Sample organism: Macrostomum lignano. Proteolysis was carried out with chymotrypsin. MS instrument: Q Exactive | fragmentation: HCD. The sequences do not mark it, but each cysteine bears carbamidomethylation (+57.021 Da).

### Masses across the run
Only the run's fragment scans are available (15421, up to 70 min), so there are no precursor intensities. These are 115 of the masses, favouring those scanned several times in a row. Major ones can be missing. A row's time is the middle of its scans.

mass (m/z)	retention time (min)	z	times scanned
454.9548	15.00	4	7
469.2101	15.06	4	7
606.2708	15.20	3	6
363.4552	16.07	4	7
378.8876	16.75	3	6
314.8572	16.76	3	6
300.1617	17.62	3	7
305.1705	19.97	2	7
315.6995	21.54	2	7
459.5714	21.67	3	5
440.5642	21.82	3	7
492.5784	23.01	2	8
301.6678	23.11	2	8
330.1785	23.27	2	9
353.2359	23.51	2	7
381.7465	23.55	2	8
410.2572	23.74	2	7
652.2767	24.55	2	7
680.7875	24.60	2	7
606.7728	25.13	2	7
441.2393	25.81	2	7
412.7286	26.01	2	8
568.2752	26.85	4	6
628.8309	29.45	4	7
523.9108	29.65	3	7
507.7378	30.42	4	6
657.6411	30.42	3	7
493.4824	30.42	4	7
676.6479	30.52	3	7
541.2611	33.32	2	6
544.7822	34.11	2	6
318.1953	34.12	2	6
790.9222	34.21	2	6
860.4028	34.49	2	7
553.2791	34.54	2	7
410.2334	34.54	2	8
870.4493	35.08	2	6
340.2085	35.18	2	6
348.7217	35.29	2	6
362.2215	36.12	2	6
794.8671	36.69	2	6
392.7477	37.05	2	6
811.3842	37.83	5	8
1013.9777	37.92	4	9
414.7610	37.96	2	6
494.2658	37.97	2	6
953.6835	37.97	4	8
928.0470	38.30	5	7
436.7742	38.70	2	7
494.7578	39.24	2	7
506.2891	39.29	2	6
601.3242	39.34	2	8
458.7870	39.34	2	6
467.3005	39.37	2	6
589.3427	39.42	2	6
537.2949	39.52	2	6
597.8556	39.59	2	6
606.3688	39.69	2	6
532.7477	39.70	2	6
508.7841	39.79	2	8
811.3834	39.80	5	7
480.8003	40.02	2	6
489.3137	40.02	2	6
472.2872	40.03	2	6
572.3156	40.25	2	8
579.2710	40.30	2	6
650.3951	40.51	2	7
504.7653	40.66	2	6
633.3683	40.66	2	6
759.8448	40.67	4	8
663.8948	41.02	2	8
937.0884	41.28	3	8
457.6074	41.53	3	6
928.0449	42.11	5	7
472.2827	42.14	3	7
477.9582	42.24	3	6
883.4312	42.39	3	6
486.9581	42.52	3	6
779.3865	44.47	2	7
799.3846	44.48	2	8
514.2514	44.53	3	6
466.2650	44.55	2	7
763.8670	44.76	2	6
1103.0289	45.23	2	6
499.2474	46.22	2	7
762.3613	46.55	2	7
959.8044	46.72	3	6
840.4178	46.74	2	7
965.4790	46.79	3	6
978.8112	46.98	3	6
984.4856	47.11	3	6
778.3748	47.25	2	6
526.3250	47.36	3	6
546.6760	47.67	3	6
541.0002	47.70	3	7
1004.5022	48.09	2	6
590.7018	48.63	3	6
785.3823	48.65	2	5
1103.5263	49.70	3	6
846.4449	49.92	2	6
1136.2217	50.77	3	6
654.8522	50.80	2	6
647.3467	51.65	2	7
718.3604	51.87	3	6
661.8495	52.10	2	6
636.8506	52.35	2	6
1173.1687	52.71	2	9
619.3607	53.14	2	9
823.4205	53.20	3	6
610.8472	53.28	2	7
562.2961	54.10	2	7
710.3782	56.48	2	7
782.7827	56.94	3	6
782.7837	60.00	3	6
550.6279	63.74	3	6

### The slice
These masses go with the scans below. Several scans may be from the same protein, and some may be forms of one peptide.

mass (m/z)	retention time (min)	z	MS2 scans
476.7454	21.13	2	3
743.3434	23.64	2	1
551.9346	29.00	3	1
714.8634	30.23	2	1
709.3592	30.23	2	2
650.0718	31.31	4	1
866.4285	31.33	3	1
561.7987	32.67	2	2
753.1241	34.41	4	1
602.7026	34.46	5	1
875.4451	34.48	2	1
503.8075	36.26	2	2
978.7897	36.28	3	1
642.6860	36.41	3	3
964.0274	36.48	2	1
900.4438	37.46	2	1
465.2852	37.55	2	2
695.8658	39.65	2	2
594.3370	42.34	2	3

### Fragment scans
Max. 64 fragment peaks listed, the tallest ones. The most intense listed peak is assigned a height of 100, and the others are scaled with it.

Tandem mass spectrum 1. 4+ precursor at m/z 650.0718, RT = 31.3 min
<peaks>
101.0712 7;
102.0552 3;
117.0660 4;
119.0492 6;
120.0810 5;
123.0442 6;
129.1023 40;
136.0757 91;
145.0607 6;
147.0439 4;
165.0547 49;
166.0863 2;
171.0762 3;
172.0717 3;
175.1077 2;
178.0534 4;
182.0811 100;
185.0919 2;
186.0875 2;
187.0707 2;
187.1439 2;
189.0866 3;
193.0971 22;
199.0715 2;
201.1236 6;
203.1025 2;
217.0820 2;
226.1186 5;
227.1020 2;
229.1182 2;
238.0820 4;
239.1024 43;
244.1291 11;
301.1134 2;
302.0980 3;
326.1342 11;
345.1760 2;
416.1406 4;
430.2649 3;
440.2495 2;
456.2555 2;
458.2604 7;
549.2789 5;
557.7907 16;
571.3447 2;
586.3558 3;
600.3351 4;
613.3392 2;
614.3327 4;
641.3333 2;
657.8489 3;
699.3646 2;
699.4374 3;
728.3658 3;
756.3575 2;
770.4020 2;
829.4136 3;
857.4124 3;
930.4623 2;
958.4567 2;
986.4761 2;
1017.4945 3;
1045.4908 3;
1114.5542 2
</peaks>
Top candidate: KDTIKINGEDLSTTDARLDGQSGY (90%)
Source protein: VWFD domain-containing protein (A0A1I8GGF5)
Labelled peaks:
  182.0811 y1
  239.1024 y2
  326.1342 y3
  244.1291 b2
  345.1760 b3
  458.2604 b4
  586.3558 b5
  699.4374 b6
  557.7907 b10++
  614.3327 b11++
  657.8489 b12++
  226.1186 b2-H2O
  227.1020 b2-NH3
  440.2495 b4-H2O
  549.2789 b10-NH3++
  699.3646 b13-H2O++
  430.2649 a4
  117.0660 int SG-CO
  145.0607 int SG
  171.0762 int ST-H2O
  172.0717 int NG
  175.1077 int TT-CO
  185.0919 int TT-H2O
  186.0875 int GQ
  187.0707 int GE
  189.0866 int ST
  199.0715 int DT-H2O
  201.1236 int LS
  203.1025 int TT
  217.0820 int DT
  229.1182 int DL
  301.1134 int NGE
  302.0980 int GED
  416.1406 int NGED
  456.2555 int DARL
  101.0712 immonium Q
  102.0552 immonium E
  136.0757 immonium Y

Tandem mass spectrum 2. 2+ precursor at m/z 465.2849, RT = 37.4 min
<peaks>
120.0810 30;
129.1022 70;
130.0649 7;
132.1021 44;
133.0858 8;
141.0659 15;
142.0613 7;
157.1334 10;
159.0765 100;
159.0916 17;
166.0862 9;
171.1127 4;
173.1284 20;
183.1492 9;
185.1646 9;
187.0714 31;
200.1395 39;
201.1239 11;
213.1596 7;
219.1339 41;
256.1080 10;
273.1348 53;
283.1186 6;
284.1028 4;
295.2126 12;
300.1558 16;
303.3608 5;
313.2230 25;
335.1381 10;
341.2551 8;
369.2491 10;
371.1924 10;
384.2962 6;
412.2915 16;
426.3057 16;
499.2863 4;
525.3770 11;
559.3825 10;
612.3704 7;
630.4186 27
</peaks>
Top candidate: DAIAKIVSL (98%)
Source protein: VWFD domain-containing protein (A0A1I8GGF5)
Labelled peaks:
  132.1021 y1
  219.1339 y2
  559.3825 y5
  630.4186 y6
  187.0714 b2
  300.1558 b3
  371.1924 b4
  499.2863 b5
  612.3704 b6
  201.1239 y2-H2O
  159.0765 a2
  313.2230 int IAK
  341.2551 int KIV
  412.2915 int AKIV
  426.3057 int IAKI

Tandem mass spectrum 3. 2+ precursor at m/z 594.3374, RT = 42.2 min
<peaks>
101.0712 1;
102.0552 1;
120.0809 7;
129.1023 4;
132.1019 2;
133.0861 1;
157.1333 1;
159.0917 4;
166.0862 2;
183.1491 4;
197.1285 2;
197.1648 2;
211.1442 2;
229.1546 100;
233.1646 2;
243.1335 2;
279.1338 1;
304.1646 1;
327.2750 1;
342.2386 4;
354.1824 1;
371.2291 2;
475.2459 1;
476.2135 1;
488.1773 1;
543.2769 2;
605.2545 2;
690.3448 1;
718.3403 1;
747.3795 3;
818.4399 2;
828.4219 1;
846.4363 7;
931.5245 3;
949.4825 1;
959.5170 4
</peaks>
Top candidate: KLEGDFGVLPL (99%)
Source protein: VWFD domain-containing protein (A0A1I8GGF5)
Labelled peaks:
  132.1019 y1
  229.1546 y2
  342.2386 y3
  371.2291 b3
  543.2769 b5
  690.3448 b6
  846.4363 b8
  959.5170 b9
  211.1442 y2-H2O
  828.4219 b8-H2O
  818.4399 a8
  931.5245 a9
  243.1335 int LE
  304.1646 int FGV
  102.0552 immonium E
  120.0809 immonium F

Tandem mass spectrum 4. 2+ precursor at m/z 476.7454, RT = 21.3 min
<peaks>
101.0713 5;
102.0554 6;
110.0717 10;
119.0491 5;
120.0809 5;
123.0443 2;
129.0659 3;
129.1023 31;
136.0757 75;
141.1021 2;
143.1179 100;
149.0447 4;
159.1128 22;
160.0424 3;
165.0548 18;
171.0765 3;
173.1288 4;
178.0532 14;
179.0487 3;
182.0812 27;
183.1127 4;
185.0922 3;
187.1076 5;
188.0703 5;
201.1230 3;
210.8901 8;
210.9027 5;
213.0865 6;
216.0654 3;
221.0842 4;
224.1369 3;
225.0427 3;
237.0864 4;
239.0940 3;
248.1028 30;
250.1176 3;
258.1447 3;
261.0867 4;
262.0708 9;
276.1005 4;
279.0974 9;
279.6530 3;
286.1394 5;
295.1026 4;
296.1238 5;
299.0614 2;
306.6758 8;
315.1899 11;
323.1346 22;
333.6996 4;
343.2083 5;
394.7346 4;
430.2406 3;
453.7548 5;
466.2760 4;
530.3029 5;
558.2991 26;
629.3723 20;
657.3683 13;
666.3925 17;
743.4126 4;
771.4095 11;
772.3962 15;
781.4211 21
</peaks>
Top candidate: SVRSQVNY (95%)
Source protein: VWFD domain-containing protein (A0A1I8GGF5)
Labelled peaks:
  182.0812 y1
  296.1238 y2
  187.1076 b2
  343.2083 b3
  430.2406 b4
  558.2991 b5
  279.6530 b5++
  657.3683 b6
  771.4095 b7
  279.0974 y2-NH3
  159.1128 a2
  530.3029 a5
  629.3723 a6
  743.4126 a7
  101.0713 immonium Q
  136.0757 immonium Y

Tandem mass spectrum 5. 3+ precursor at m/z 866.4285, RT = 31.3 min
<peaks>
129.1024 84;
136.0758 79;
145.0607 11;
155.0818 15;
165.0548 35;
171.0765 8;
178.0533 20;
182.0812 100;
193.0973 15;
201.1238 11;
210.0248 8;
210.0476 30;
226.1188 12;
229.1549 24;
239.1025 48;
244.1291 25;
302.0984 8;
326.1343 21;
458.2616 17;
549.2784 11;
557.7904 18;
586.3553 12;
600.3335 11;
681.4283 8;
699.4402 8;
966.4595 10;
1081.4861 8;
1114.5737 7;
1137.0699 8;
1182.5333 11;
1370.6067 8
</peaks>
Same neutral mass as scan 1, in a different charge state and at about the same time. Recurring here: that scan's b2, b4, b5, b6, b10++, y1, y2 and y3.
Top candidate: KDTIKINGEDLSTTDARLDGQSGY (99%)
Source protein: VWFD domain-containing protein (A0A1I8GGF5)
Labelled peaks:
  182.0812 y1
  239.1025 y2
  326.1343 y3
  966.4595 y9
  1081.4861 y10
  1182.5333 y11
  1370.6067 y13
  244.1291 b2
  458.2616 b4
  586.3553 b5
  699.4402 b6
  1114.5737 b10
  557.7904 b10++
  226.1188 b2-H2O
  681.4283 b6-H2O
  549.2784 b10-NH3++
  145.0607 int SG
  201.1238 int LS
  302.0984 int GED
  136.0758 immonium Y

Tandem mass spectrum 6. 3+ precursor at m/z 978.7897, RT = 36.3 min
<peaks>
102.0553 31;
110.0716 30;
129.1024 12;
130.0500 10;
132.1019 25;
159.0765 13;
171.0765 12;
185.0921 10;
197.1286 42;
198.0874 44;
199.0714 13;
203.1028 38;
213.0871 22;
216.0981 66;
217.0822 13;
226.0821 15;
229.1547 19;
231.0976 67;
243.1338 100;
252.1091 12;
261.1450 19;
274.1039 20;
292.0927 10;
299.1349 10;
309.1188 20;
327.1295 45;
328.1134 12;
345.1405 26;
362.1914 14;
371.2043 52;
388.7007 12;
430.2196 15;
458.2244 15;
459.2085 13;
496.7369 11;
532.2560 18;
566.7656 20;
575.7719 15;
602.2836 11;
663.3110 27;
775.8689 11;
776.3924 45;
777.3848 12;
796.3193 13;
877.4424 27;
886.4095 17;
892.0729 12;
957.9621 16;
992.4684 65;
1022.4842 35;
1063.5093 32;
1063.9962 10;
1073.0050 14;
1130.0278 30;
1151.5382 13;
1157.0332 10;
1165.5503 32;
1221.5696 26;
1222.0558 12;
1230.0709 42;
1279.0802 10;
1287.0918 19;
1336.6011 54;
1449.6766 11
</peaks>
Top candidate: RVDYELTDASADLTINHETNAENTEL (99%)
Source protein: VWFD domain-containing protein (A0A1I8GGF5)
Labelled peaks:
  132.1019 y1
  261.1450 y2
  362.1914 y3
  371.2043 b3
  663.3110 b5
  776.3924 b6
  388.7007 b6++
  877.4424 b7
  992.4684 b8
  496.7369 b8++
  1063.5093 b9
  532.2560 b9++
  575.7719 b10++
  1221.5696 b11
  1336.6011 b12
  1449.6766 b13
  775.8689 b14++
  957.9621 b17++
  1022.4842 b18++
  1073.0050 b19++
  1130.0278 b20++
  1165.5503 b21++
  1230.0709 b22++
  1287.0918 b23++
  243.1338 y2-H2O
  458.2244 y4-H2O
  459.2085 y4-NH3
  430.2196 b7-H2O++
  566.7656 b10-H2O++
  602.2836 b11-H2O++
  1063.9962 b19-H2O++
  1157.0332 b21-NH3++
  159.0765 int AS
  198.0874 int TN-H2O
  199.0714 int TD-H2O
  203.1028 int ET-CO
  213.0871 int ET-H2O
  216.0981 int TN
  217.0822 int TD
  231.0976 int ET
  252.1091 int NH
  274.1039 int DAS
  327.1295 int ETN-H2O
  345.1405 int ETN
  102.0553 immonium E
  110.0716 immonium H

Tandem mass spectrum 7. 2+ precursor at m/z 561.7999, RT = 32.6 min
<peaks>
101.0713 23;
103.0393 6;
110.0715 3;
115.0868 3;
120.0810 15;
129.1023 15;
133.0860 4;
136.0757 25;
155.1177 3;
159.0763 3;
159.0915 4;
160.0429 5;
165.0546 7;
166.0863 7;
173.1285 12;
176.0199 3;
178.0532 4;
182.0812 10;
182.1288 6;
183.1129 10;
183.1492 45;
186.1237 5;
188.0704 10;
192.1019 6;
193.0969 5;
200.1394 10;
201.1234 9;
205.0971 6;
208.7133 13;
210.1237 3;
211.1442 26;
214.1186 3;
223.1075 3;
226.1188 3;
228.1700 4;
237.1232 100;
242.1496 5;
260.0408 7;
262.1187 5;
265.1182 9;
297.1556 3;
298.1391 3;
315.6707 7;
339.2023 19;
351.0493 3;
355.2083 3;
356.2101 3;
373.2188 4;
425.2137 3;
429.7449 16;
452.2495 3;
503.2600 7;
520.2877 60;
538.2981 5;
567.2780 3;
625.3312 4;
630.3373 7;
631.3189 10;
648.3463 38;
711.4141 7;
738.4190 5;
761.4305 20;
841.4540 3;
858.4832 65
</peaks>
Top candidate: TYPLQPTRF (99%)
Source protein: VWFD domain-containing protein (A0A1I8GGF5)
Labelled peaks:
  166.0863 y1
  520.2877 y4
  648.3463 y5
  761.4305 y6
  858.4832 y7
  429.7449 y7++
  265.1182 b2
  503.2600 y4-NH3
  630.3373 y5-H2O
  631.3189 y5-NH3
  315.6707 y5-H2O++
  841.4540 y7-NH3
  237.1232 a2
  183.1492 int PL-CO
  211.1442 int PL
  226.1188 int QP
  242.1496 int LQ
  339.2023 int PLQ
  355.2083 int PTR
  101.0713 immonium Q
  120.0810 immonium F
  136.0757 immonium Y

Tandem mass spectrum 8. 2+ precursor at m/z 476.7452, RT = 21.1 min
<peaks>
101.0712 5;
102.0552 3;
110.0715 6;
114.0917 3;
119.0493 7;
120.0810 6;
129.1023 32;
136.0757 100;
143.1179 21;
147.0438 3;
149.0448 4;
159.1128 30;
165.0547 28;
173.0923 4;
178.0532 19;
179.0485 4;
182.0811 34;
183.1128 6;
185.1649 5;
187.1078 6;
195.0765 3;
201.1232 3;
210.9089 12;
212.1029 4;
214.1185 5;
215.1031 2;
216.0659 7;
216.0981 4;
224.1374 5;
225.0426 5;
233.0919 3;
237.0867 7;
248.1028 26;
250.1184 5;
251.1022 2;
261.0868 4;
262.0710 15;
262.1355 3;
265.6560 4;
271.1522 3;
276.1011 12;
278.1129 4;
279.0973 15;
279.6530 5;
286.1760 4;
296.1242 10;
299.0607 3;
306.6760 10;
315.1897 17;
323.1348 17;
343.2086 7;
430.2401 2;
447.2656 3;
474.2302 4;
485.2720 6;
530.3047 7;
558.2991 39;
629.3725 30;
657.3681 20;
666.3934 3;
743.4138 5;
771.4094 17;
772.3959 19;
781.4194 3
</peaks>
Same precursor as scan 4 and at about the same time. The peaks in common include that scan's b3, b4, b5, b5++, b6, b7, y1 and y2.
Top candidate: SVRSQVNY (95%)
Source protein: VWFD domain-containing protein (A0A1I8GGF5)
Labelled peaks:
  182.0811 y1
  296.1242 y2
  187.1078 b2
  343.2086 b3
  430.2401 b4
  558.2991 b5
  279.6530 b5++
  657.3681 b6
  771.4094 b7
  278.1129 y2-H2O
  279.0973 y2-NH3
  159.1128 a2
  530.3047 a5
  629.3725 a6
  743.4138 a7
  214.1185 int VN
  216.0981 int SQ
  101.0712 immonium Q
  136.0757 immonium Y

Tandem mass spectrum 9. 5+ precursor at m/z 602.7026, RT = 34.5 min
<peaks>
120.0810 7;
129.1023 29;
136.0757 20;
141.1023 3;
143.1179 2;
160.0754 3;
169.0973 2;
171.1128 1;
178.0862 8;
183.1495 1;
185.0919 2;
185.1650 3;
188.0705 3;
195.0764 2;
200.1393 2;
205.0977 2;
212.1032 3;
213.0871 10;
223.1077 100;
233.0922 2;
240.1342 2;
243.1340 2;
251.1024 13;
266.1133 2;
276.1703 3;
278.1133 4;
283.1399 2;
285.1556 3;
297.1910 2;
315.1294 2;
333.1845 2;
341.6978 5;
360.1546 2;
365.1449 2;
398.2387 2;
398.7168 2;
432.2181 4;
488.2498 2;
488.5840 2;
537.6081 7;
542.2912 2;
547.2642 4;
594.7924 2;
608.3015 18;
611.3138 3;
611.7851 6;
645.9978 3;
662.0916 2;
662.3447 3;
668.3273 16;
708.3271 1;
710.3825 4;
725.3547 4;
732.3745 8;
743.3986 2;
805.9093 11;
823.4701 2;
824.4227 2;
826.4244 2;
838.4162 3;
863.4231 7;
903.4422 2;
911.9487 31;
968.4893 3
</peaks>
Top candidate: SYNPAKENAVLPDFKLETECPRRQF (90%)
Source protein: VWFD domain-containing protein (A0A1I8GGF5)
Labelled peaks:
  863.4231 y6
  432.2181 y6++
  547.2642 y8++
  611.7851 y9++
  668.3273 y10++
  732.3745 y11++
  488.5840 y11+++
  805.9093 y12++
  537.6081 y12+++
  911.9487 y14++
  608.3015 y14+++
  968.4893 y15++
  645.9978 y15+++
  826.4244 y20+++
  251.1024 b2
  365.1449 b3
  903.4422 y14-NH3++
  233.0922 b2-H2O
  223.1077 a2
  141.1023 int PA-CO
  143.1179 int AV-CO
  169.0973 int PA
  171.1128 int AV
  185.0919 int PD-CO
  200.1393 int AK
  212.1032 int NP
  213.0871 int PD
  243.1340 int LE
  276.1703 int FK
  278.1133 int YN
  283.1399 int NPA
  285.1556 int NAV
  297.1910 int PAK
  315.1294 int ENA
  360.1546 int PDF
  398.2387 int NAVL
  488.2498 int PDFK
  611.3138 int PAKENA
  120.0810 immonium F
  136.0757 immonium Y

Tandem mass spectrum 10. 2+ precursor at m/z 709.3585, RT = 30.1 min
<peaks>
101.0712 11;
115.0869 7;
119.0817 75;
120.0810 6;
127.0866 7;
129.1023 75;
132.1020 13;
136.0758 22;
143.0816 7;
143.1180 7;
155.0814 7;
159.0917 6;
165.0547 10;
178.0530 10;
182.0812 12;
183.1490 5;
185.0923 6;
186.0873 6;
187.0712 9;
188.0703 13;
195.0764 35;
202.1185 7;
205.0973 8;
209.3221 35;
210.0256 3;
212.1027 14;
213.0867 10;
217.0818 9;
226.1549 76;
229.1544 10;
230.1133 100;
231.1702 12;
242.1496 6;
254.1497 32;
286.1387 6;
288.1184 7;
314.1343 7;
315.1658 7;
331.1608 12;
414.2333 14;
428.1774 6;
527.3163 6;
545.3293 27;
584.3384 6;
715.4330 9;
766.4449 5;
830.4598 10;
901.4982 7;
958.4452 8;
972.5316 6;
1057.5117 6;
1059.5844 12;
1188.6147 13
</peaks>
Top candidate: TQTDAADGIKGEVL (99%)
Source protein: VWFD domain-containing protein (A0A1I8GGF5)
Labelled peaks:
  132.1020 y1
  231.1702 y2
  545.3293 y5
  715.4330 y7
  830.4598 y8
  901.4982 y9
  972.5316 y10
  1188.6147 y12
  230.1133 b2
  331.1608 b3
  527.3163 y5-H2O
  212.1027 b2-H2O
  213.0867 b2-NH3
  314.1343 b3-NH3
  428.1774 b4-H2O
  202.1185 a2
  286.1387 int DGI
  288.1184 int TDA
  315.1658 int KGE
  414.2333 int DGIK
  101.0712 immonium Q

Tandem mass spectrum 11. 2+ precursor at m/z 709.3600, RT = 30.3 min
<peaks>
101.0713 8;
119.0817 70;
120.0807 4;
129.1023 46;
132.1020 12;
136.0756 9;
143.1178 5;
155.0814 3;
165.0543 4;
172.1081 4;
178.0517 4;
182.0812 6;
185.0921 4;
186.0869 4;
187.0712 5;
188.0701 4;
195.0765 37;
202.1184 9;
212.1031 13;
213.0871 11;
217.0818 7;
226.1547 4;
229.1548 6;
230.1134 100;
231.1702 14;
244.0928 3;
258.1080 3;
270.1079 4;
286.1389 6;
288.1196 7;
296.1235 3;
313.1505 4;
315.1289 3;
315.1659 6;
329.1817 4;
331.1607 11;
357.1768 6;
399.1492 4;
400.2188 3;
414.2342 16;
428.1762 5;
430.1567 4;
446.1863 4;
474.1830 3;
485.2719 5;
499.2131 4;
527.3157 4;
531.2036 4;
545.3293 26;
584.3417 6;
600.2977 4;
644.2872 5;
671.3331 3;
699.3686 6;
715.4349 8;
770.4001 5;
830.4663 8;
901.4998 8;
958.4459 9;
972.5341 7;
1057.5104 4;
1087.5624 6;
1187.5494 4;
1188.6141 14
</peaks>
Same precursor as scan 10 and at about the same time. The peaks in common include that scan's y1, y2, y5, y7, y8, y9, y10 and y12.
Top candidate: TQTDAADGIKGEVL (99%)
Source protein: VWFD domain-containing protein (A0A1I8GGF5)
Labelled peaks:
  132.1020 y1
  231.1702 y2
  545.3293 y5
  715.4349 y7
  830.4663 y8
  901.4998 y9
  972.5341 y10
  1087.5624 y11
  1188.6141 y12
  230.1134 b2
  331.1607 b3
  446.1863 b4
  1187.5494 b12
  527.3157 y5-H2O
  212.1031 b2-H2O
  213.0871 b2-NH3
  313.1505 b3-H2O
  428.1762 b4-H2O
  499.2131 b5-H2O
  202.1184 a2
  187.0712 int DA
  217.0818 int TD
  244.0928 int ADG
  258.1080 int DAA
  270.1079 int TDA-H2O
  286.1389 int DGI
  288.1196 int TDA
  315.1289 int AADG
  315.1659 int KGE
  357.1768 int ADGI
  414.2342 int DGIK
  101.0713 immonium Q

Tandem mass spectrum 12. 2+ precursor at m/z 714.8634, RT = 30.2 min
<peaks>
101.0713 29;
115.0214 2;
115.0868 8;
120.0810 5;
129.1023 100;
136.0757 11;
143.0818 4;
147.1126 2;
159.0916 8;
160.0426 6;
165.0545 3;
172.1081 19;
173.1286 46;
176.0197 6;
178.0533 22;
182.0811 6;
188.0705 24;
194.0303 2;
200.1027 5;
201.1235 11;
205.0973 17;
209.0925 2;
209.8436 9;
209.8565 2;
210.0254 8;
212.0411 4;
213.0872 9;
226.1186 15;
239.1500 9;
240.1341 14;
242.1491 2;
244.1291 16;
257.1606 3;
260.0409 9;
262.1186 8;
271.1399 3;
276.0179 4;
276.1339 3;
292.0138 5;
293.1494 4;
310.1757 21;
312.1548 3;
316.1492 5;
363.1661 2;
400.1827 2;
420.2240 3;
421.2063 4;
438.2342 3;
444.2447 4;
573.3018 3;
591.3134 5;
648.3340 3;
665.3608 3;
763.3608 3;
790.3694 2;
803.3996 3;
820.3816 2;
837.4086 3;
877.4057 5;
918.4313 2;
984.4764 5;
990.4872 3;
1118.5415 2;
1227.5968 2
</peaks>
Top candidate: SLDKFGDNLQKY as its M+1 isotope (99%)
Source protein: VWFD domain-containing protein (A0A1I8GGF5)
Labelled peaks:
  182.0811 y1
  310.1757 y2
  438.2342 y3
  665.3608 y5
  837.4086 y7
  984.4764 y8
  1227.5968 y10
  201.1235 b2
  316.1492 b3
  444.2447 b4
  591.3134 b5
  648.3340 b6
  763.3608 b7
  877.4057 b8
  990.4872 b9
  1118.5415 b10
  293.1494 y2-NH3
  420.2240 y3-H2O
  421.2063 y3-NH3
  820.3816 y7-NH3
  573.3018 b5-H2O
  173.1286 a2
  400.1827 int GDNL
  101.0713 immonium Q
  120.0810 immonium F
  136.0757 immonium Y

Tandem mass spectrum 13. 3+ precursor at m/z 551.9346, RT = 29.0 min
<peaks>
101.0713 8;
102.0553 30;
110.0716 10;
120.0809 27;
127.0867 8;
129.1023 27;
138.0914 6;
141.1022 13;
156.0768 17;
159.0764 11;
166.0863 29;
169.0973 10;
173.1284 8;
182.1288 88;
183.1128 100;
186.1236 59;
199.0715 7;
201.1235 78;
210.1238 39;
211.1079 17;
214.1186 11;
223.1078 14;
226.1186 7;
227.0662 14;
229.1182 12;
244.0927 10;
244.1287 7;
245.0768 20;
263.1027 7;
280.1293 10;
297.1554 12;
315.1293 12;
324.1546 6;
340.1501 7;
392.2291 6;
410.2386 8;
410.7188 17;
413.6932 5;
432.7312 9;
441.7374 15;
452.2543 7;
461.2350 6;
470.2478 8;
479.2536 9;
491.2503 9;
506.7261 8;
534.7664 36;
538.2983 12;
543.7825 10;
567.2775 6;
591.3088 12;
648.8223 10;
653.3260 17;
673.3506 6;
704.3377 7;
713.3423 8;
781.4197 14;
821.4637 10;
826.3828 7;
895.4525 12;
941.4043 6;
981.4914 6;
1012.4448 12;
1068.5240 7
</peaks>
Top candidate: EVEDLSCGTRKVNF (99%)
Source protein: VWFD domain-containing protein (A0A1I8GGF5)
Labelled peaks:
  166.0863 y1
  280.1293 y2
  821.4637 y7
  981.4914 y8
  491.2503 y8++
  1068.5240 y9
  534.7664 y9++
  591.3088 y10++
  648.8223 y11++
  713.3423 y12++
  229.1182 b2
  263.1027 y2-NH3
  704.3377 y12-H2O++
  211.1079 b2-H2O
  340.1501 b3-H2O
  102.0553 a1
  201.1235 a2
  120.0809 immonium F

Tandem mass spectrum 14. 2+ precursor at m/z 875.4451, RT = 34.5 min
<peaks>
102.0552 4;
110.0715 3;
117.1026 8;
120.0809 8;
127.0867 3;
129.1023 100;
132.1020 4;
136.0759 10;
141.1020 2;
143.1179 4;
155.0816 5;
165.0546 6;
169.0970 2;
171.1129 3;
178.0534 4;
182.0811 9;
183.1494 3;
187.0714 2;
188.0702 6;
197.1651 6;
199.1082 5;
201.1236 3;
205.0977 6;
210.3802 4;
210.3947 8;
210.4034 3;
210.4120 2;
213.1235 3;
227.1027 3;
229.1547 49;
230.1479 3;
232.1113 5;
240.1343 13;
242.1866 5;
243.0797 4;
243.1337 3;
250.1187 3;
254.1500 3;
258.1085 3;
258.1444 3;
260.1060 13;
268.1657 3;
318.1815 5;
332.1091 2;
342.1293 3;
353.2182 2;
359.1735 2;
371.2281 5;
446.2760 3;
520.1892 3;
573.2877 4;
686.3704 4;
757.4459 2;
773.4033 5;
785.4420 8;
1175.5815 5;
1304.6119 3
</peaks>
Top candidate: KIESDLVSTSDEKIW (90%)
Source protein: VWFD domain-containing protein (A0A1I8GGF5)
Labelled peaks:
  205.0977 y1
  318.1815 y2
  446.2760 y3
  242.1866 b2
  371.2281 b3
  573.2877 b5
  686.3704 b6
  785.4420 b7
  1175.5815 b11
  1304.6119 b12
  773.4033 b14++
  353.2182 b3-H2O
  757.4459 a7
  102.0552 immonium E

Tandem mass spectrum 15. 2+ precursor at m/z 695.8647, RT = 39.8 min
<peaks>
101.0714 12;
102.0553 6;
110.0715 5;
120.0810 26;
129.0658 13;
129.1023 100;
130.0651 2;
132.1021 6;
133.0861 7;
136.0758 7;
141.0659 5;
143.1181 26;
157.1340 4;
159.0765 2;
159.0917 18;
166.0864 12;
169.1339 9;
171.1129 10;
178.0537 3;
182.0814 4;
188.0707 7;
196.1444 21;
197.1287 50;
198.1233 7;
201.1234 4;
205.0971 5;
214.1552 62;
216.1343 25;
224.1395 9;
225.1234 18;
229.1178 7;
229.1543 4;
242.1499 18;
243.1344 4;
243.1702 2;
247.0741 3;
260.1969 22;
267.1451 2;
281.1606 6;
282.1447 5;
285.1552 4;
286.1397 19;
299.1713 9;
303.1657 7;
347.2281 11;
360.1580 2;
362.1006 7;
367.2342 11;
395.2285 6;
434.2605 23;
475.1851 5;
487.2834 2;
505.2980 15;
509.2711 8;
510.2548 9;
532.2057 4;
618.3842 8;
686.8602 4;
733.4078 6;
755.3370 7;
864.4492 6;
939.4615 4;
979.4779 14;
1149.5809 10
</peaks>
Top candidate: QLGLDMDLASSKL (99%)
Source protein: VWFD domain-containing protein (A0A1I8GGF5)
Labelled peaks:
  132.1021 y1
  260.1969 y2
  347.2281 y3
  434.2605 y4
  505.2980 y5
  618.3842 y6
  733.4078 y7
  864.4492 y8
  979.4779 y9
  1149.5809 y11
  242.1499 b2
  299.1713 b3
  243.1702 y2-NH3
  487.2834 y5-H2O
  224.1395 b2-H2O
  225.1234 b2-NH3
  281.1606 b3-H2O
  282.1447 b3-NH3
  395.2285 b4-NH3
  509.2711 b5-H2O
  510.2548 b5-NH3
  755.3370 b7-H2O
  939.4615 b9-H2O
  101.0714 a1
  214.1552 a2
  686.8602 precursor-H2O++
  285.1552 int SSK-H2O
  286.1397 int GLD
  303.1657 int SSK
  360.1580 int LDM
  362.1006 int DMD
  475.1851 int LDMD

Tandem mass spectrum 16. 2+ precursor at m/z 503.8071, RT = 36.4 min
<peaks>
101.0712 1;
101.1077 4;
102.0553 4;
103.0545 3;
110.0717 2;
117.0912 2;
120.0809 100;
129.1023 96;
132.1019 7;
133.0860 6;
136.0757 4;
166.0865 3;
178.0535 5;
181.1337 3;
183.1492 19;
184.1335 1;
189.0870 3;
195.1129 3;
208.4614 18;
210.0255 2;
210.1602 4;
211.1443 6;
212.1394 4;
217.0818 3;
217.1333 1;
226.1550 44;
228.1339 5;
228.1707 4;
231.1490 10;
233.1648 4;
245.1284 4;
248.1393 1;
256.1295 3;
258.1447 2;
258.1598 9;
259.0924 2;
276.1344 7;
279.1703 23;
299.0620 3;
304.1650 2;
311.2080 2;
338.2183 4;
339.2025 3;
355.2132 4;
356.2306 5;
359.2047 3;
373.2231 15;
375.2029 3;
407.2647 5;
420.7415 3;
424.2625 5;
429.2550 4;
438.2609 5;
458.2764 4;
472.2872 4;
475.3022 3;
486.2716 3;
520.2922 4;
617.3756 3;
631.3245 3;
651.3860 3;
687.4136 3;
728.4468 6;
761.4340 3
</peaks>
Top candidate: KVQFPKFL (85%) or anything else (15%)
Source protein: VWFD domain-containing protein (A0A1I8GGF5)
Labelled peaks:
  132.1019 y1
  279.1703 y2
  407.2647 y3
  651.3860 y5
  228.1707 b2
  356.2306 b3
  728.4468 b6
  438.2609 b7++
  210.1602 b2-H2O
  211.1443 b2-NH3
  338.2183 b3-H2O
  339.2025 b3-NH3
  486.2716 b4-NH3
  429.2550 b7-H2O++
  101.1077 a1
  373.2231 int FPK
  375.2029 int VQF
  520.2922 int FPKF
  101.0712 immonium Q
  120.0809 immonium F

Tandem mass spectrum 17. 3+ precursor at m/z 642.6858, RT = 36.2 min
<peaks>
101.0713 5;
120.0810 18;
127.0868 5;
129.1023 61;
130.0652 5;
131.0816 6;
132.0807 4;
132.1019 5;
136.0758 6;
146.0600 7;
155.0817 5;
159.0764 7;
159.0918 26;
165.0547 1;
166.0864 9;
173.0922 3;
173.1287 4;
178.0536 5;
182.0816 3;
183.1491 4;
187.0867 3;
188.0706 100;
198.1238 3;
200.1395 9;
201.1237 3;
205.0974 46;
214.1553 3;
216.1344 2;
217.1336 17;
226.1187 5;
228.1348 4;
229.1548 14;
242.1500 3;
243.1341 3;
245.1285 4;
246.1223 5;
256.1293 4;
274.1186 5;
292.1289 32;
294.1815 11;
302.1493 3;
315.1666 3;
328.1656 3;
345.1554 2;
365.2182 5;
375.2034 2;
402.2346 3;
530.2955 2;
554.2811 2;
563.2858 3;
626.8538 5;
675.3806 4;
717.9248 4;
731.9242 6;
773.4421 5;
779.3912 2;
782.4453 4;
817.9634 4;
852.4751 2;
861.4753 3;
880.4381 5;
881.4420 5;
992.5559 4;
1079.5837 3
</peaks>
Top candidate: KSSVQLPQVREPITASW (99%)
Source protein: VWFD domain-containing protein (A0A1I8GGF5)
Labelled peaks:
  205.0974 y1
  292.1289 y2
  216.1344 b2
  402.2346 b4
  530.2955 b5
  626.8538 b11++
  675.3806 b12++
  731.9242 b13++
  782.4453 b14++
  817.9634 b15++
  861.4753 b16++
  187.0867 y1-H2O
  274.1186 y2-H2O
  345.1554 y3-H2O
  198.1238 b2-H2O
  773.4421 b14-H2O++
  852.4751 b16-H2O++
  315.1666 int SVQ
  101.0713 immonium Q
  159.0918 immonium W

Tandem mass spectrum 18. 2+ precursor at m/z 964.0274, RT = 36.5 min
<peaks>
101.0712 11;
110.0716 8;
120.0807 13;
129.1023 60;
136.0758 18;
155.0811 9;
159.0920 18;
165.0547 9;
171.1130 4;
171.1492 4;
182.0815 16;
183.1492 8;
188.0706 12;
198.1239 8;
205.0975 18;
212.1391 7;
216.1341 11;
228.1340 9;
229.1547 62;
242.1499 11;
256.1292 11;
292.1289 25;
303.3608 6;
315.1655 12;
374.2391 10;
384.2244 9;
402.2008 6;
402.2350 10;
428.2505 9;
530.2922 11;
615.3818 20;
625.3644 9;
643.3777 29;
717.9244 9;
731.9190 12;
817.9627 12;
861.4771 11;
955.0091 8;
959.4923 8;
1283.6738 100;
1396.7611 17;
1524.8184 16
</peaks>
Top candidate: KSSVQLPQVREPITASW as its M+1 isotope (99%)
Source protein: VWFD domain-containing protein (A0A1I8GGF5)
Labelled peaks:
  205.0975 y1
  292.1289 y2
  959.4923 y8
  1283.6738 y11
  1396.7611 y12
  1524.8184 y13
  216.1341 b2
  402.2350 b4
  530.2922 b5
  643.3777 b6
  731.9190 b13++
  817.9627 b15++
  861.4771 b16++
  198.1239 b2-H2O
  384.2244 b4-H2O
  625.3644 b6-H2O
  374.2391 a4
  615.3818 a6
  955.0091 precursor-NH3++
  228.1340 int VQ
  242.1499 int QL
  315.1655 int SVQ
  402.2008 int SSVQ
  428.2505 int SVQL
  101.0712 immonium Q
  159.0920 immonium W

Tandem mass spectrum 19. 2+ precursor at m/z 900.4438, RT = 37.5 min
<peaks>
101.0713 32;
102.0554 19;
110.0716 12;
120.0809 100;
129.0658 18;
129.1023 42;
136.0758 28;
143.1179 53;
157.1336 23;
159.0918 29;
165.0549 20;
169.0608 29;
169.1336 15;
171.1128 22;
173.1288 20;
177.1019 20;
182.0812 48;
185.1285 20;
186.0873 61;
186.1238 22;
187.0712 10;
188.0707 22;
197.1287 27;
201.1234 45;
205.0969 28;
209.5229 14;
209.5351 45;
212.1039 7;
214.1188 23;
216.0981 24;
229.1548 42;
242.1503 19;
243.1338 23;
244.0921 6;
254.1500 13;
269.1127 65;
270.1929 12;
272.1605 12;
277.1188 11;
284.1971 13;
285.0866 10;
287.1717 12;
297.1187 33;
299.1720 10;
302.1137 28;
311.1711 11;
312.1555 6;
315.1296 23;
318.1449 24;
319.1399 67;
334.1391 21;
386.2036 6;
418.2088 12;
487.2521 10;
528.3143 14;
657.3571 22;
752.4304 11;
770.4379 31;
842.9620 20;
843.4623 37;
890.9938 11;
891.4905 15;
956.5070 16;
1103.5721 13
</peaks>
Top candidate: GLTGKAEIEGFEGQISY as its M+1 isotope (98%)
Source protein: VWFD domain-containing protein (A0A1I8GGF5)
Labelled peaks:
  182.0812 y1
  269.1127 y2
  171.1128 b2
  272.1605 b3
  528.3143 b6
  657.3571 b7
  770.4379 b8
  956.5070 b10
  1103.5721 b11
  254.1500 b3-H2O
  311.1711 b4-H2O
  752.4304 b8-H2O
  143.1179 a2
  287.1717 int TGK
  297.1187 int EGQ-H2O
  299.1720 int GQI
  315.1296 int EGQ
  334.1391 int EGF
  386.2036 int GKAE
  101.0713 immonium Q
  102.0554 immonium E
  120.0809 immonium F
  136.0758 immonium Y

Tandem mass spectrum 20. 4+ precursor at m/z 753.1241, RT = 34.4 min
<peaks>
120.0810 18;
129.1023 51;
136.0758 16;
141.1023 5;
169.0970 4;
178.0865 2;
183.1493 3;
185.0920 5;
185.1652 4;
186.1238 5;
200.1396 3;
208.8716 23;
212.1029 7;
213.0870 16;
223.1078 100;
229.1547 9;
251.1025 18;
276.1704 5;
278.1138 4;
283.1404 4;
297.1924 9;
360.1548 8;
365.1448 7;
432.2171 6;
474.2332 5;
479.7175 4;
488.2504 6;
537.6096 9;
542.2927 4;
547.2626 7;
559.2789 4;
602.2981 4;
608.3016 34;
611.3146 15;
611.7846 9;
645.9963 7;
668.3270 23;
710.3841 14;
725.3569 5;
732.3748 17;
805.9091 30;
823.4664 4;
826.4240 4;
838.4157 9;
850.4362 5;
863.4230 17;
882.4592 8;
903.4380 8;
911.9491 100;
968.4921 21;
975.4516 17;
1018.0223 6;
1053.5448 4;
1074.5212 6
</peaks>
Same neutral mass as scan 9, in a different charge state and at about the same time. Recurring here: that scan's y11++, y12++, y12+++, y14++, y14+++, y15++, y15+++ and y20+++.
Top candidate: SYNPAKENAVLPDFKLETECPRRQF (99%)
Source protein: VWFD domain-containing protein (A0A1I8GGF5)
Labelled peaks:
  863.4230 y6
  432.2171 y6++
  547.2626 y8++
  611.7846 y9++
  668.3270 y10++
  732.3748 y11++
  805.9091 y12++
  537.6096 y12+++
  911.9491 y14++
  608.3016 y14+++
  968.4921 y15++
  645.9963 y15+++
  1018.0223 y16++
  1053.5448 y17++
  826.4240 y20+++
  882.4592 y22+++
  251.1025 b2
  365.1448 b3
  975.4516 b9
  1074.5212 b10
  903.4380 y14-NH3++
  479.7175 b9-NH3++
  223.1078 a2
  141.1023 int PA-CO
  169.0970 int PA
  185.0920 int PD-CO
  200.1396 int AK
  212.1029 int NP
  213.0870 int PD
  276.1704 int FK
  278.1138 int YN
  283.1404 int NPA
  297.1924 int PAK
  360.1548 int PDF
  488.2504 int PDFK
  611.3146 int PAKENA
  120.0810 immonium F
  136.0758 immonium Y

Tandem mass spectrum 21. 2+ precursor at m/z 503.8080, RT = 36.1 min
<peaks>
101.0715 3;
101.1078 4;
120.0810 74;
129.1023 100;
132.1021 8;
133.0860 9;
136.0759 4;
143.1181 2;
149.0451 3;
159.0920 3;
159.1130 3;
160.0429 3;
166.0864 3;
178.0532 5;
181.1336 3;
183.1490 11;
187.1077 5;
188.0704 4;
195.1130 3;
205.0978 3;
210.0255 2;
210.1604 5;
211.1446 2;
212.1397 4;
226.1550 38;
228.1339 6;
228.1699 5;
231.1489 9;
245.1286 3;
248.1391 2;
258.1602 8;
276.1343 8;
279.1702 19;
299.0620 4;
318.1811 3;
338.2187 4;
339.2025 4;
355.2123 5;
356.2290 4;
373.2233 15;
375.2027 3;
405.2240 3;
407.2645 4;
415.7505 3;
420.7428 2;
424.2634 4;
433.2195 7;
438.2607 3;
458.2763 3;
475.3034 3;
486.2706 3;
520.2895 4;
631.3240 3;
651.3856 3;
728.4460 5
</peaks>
The same precursor as scan 16 and at about the same time. Recurring here: that scan's b2, b3, b6, b7++, y1, y2, y3 and y5.
Top candidate: KVQFPKFL (90%)
Source protein: VWFD domain-containing protein (A0A1I8GGF5)
Labelled peaks:
  132.1021 y1
  279.1702 y2
  407.2645 y3
  651.3856 y5
  228.1699 b2
  356.2290 b3
  728.4460 b6
  438.2607 b7++
  210.1604 b2-H2O
  211.1446 b2-NH3
  338.2187 b3-H2O
  339.2025 b3-NH3
  486.2706 b4-NH3
  101.1078 a1
  373.2233 int FPK
  375.2027 int VQF
  520.2895 int FPKF
  101.0715 immonium Q
  120.0810 immonium F

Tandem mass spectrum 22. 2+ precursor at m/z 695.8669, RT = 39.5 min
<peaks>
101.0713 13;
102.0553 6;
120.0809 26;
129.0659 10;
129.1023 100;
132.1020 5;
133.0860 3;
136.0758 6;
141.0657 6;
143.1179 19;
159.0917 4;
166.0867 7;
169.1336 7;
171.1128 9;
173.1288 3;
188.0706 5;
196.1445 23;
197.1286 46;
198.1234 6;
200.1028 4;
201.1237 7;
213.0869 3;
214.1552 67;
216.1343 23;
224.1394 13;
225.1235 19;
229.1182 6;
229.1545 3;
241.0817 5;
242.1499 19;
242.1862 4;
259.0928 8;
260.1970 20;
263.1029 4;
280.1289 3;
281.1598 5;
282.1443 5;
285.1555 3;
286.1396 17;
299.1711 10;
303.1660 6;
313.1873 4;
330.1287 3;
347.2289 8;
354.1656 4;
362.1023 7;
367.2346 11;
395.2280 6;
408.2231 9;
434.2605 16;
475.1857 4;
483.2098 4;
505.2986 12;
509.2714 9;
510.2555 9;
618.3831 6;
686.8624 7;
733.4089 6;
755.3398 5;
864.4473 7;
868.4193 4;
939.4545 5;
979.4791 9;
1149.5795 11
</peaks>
Same precursor as scan 15 and at about the same time. Shared peaks include scan 15's y3, y4, y5, y6, y7, y8, y9 and y11.
Top candidate: QLGLDMDLASSKL (99%)
Source protein: VWFD domain-containing protein (A0A1I8GGF5)
Labelled peaks:
  132.1020 y1
  260.1970 y2
  347.2289 y3
  434.2605 y4
  505.2986 y5
  618.3831 y6
  733.4089 y7
  864.4473 y8
  979.4791 y9
  1149.5795 y11
  242.1499 b2
  299.1711 b3
  242.1862 y2-H2O
  224.1394 b2-H2O
  225.1235 b2-NH3
  281.1598 b3-H2O
  282.1443 b3-NH3
  395.2280 b4-NH3
  509.2714 b5-H2O
  510.2555 b5-NH3
  755.3398 b7-H2O
  868.4193 b8-H2O
  939.4545 b9-H2O
  101.0713 a1
  214.1552 a2
  686.8624 precursor-H2O++
  143.1179 int LG-CO
  171.1128 int LG
  198.1234 int SK-H2O
  201.1237 int LD-CO
  216.1343 int SK
  229.1182 int LD
  285.1555 int SSK-H2O
  286.1396 int GLD
  303.1660 int SSK
  362.1023 int DMD
  475.1857 int LDMD

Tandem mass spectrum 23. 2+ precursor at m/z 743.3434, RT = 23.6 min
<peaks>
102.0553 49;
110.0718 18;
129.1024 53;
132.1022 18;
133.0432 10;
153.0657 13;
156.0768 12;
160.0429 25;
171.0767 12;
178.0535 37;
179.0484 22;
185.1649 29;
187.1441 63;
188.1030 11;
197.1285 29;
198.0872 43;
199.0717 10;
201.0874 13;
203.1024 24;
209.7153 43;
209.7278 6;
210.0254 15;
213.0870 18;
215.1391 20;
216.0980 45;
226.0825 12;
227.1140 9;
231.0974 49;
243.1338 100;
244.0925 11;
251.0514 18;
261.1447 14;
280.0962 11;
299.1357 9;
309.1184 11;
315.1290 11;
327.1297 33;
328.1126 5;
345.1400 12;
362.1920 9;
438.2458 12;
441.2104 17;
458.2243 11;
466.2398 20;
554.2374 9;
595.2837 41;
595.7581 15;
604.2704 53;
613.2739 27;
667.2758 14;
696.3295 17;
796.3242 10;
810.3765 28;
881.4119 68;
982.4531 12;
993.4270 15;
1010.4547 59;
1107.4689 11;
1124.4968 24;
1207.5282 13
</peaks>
Against scan 6, the neutral mass is about 1448.68 Da lighter. Shared peaks include scan 6's y1, y2 and y3. Moved by the same mass, divided by the ion's charge: that scan's b21++ to 441.2104 (b8++ here).
Top candidate: TINHETNAENTEL (99%)
Source protein: VWFD domain-containing protein (A0A1I8GGF5)
Labelled peaks:
  132.1022 y1
  261.1447 y2
  362.1920 y3
  215.1391 b2
  466.2398 b4
  595.2837 b5
  696.3295 b6
  810.3765 b7
  881.4119 b8
  441.2104 b8++
  1010.4547 b9
  1124.4968 b10
  613.2739 b11++
  243.1338 y2-H2O
  458.2243 y4-H2O
  197.1285 b2-H2O
  993.4270 b9-NH3
  1107.4689 b10-NH3
  554.2374 b10-NH3++
  1207.5282 b11-H2O
  604.2704 b11-H2O++
  187.1441 a2
  438.2458 a4
  982.4531 a9
  188.1030 int TN-CO
  198.0872 int TN-H2O
  201.0874 int AE
  203.1024 int ET-CO
  213.0870 int ET-H2O
  216.0980 int TN
  226.0825 int EN-H2O
  231.0974 int ET
  244.0925 int EN
  315.1290 int NAE
  327.1297 int ETN-H2O
  345.1400 int ETN
  102.0553 immonium E
  110.0718 immonium H

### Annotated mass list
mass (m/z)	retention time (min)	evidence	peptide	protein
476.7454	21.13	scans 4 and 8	SVRSQVNY	VWFD domain-containing protein (A0A1I8GGF5)
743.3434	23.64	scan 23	TINHETNAENTEL	VWFD domain-containing protein (A0A1I8GGF5)
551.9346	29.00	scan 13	EVEDLSCGTRKVNF	VWFD domain-containing protein (A0A1I8GGF5)
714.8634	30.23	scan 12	SLDKFGDNLQKY as its M+1 isotope	VWFD domain-containing protein (A0A1I8GGF5)
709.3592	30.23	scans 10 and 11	TQTDAADGIKGEVL	VWFD domain-containing protein (A0A1I8GGF5)
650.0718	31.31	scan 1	KDTIKINGEDLSTTDARLDGQSGY	VWFD domain-containing protein (A0A1I8GGF5)
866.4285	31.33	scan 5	KDTIKINGEDLSTTDARLDGQSGY	VWFD domain-containing protein (A0A1I8GGF5)
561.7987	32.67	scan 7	TYPLQPTRF	VWFD domain-containing protein (A0A1I8GGF5)
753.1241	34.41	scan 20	SYNPAKENAVLPDFKLETECPRRQF	VWFD domain-containing protein (A0A1I8GGF5)
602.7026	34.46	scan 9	SYNPAKENAVLPDFKLETECPRRQF	VWFD domain-containing protein (A0A1I8GGF5)
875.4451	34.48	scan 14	KIESDLVSTSDEKIW	VWFD domain-containing protein (A0A1I8GGF5)
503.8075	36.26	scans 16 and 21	KVQFPKFL	VWFD domain-containing protein (A0A1I8GGF5)
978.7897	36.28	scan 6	RVDYELTDASADLTINHETNAENTEL	VWFD domain-containing protein (A0A1I8GGF5)
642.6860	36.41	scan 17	KSSVQLPQVREPITASW	VWFD domain-containing protein (A0A1I8GGF5)
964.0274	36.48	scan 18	KSSVQLPQVREPITASW as its M+1 isotope	VWFD domain-containing protein (A0A1I8GGF5)
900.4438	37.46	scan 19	GLTGKAEIEGFEGQISY as its M+1 isotope	VWFD domain-containing protein (A0A1I8GGF5)
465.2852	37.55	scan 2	DAIAKIVSL	VWFD domain-containing protein (A0A1I8GGF5)
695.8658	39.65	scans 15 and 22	QLGLDMDLASSKL	VWFD domain-containing protein (A0A1I8GGF5)
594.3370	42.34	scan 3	KLEGDFGVLPL	VWFD domain-containing protein (A0A1I8GGF5)

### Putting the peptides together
- Scans 1, 2, 3, 4, 5, 6, 7, 8, 9, 10, 11, 12, 13, 14, 15, 16, 17, 18, 19, 20, 21, 22 and 23: 16 peptides of VWFD domain-containing protein (A0A1I8GGF5). These scans cover residues 1730-1740, 1811-1819, 1845-1861, 1953-1966, 1989-2010, 2045-2058, 2150-2166, 2261-2286, 2344-2358, 2401-2408, 2520-2543, 2576-2587, 2592-2616 and 2789-2796 of its 3924 residues.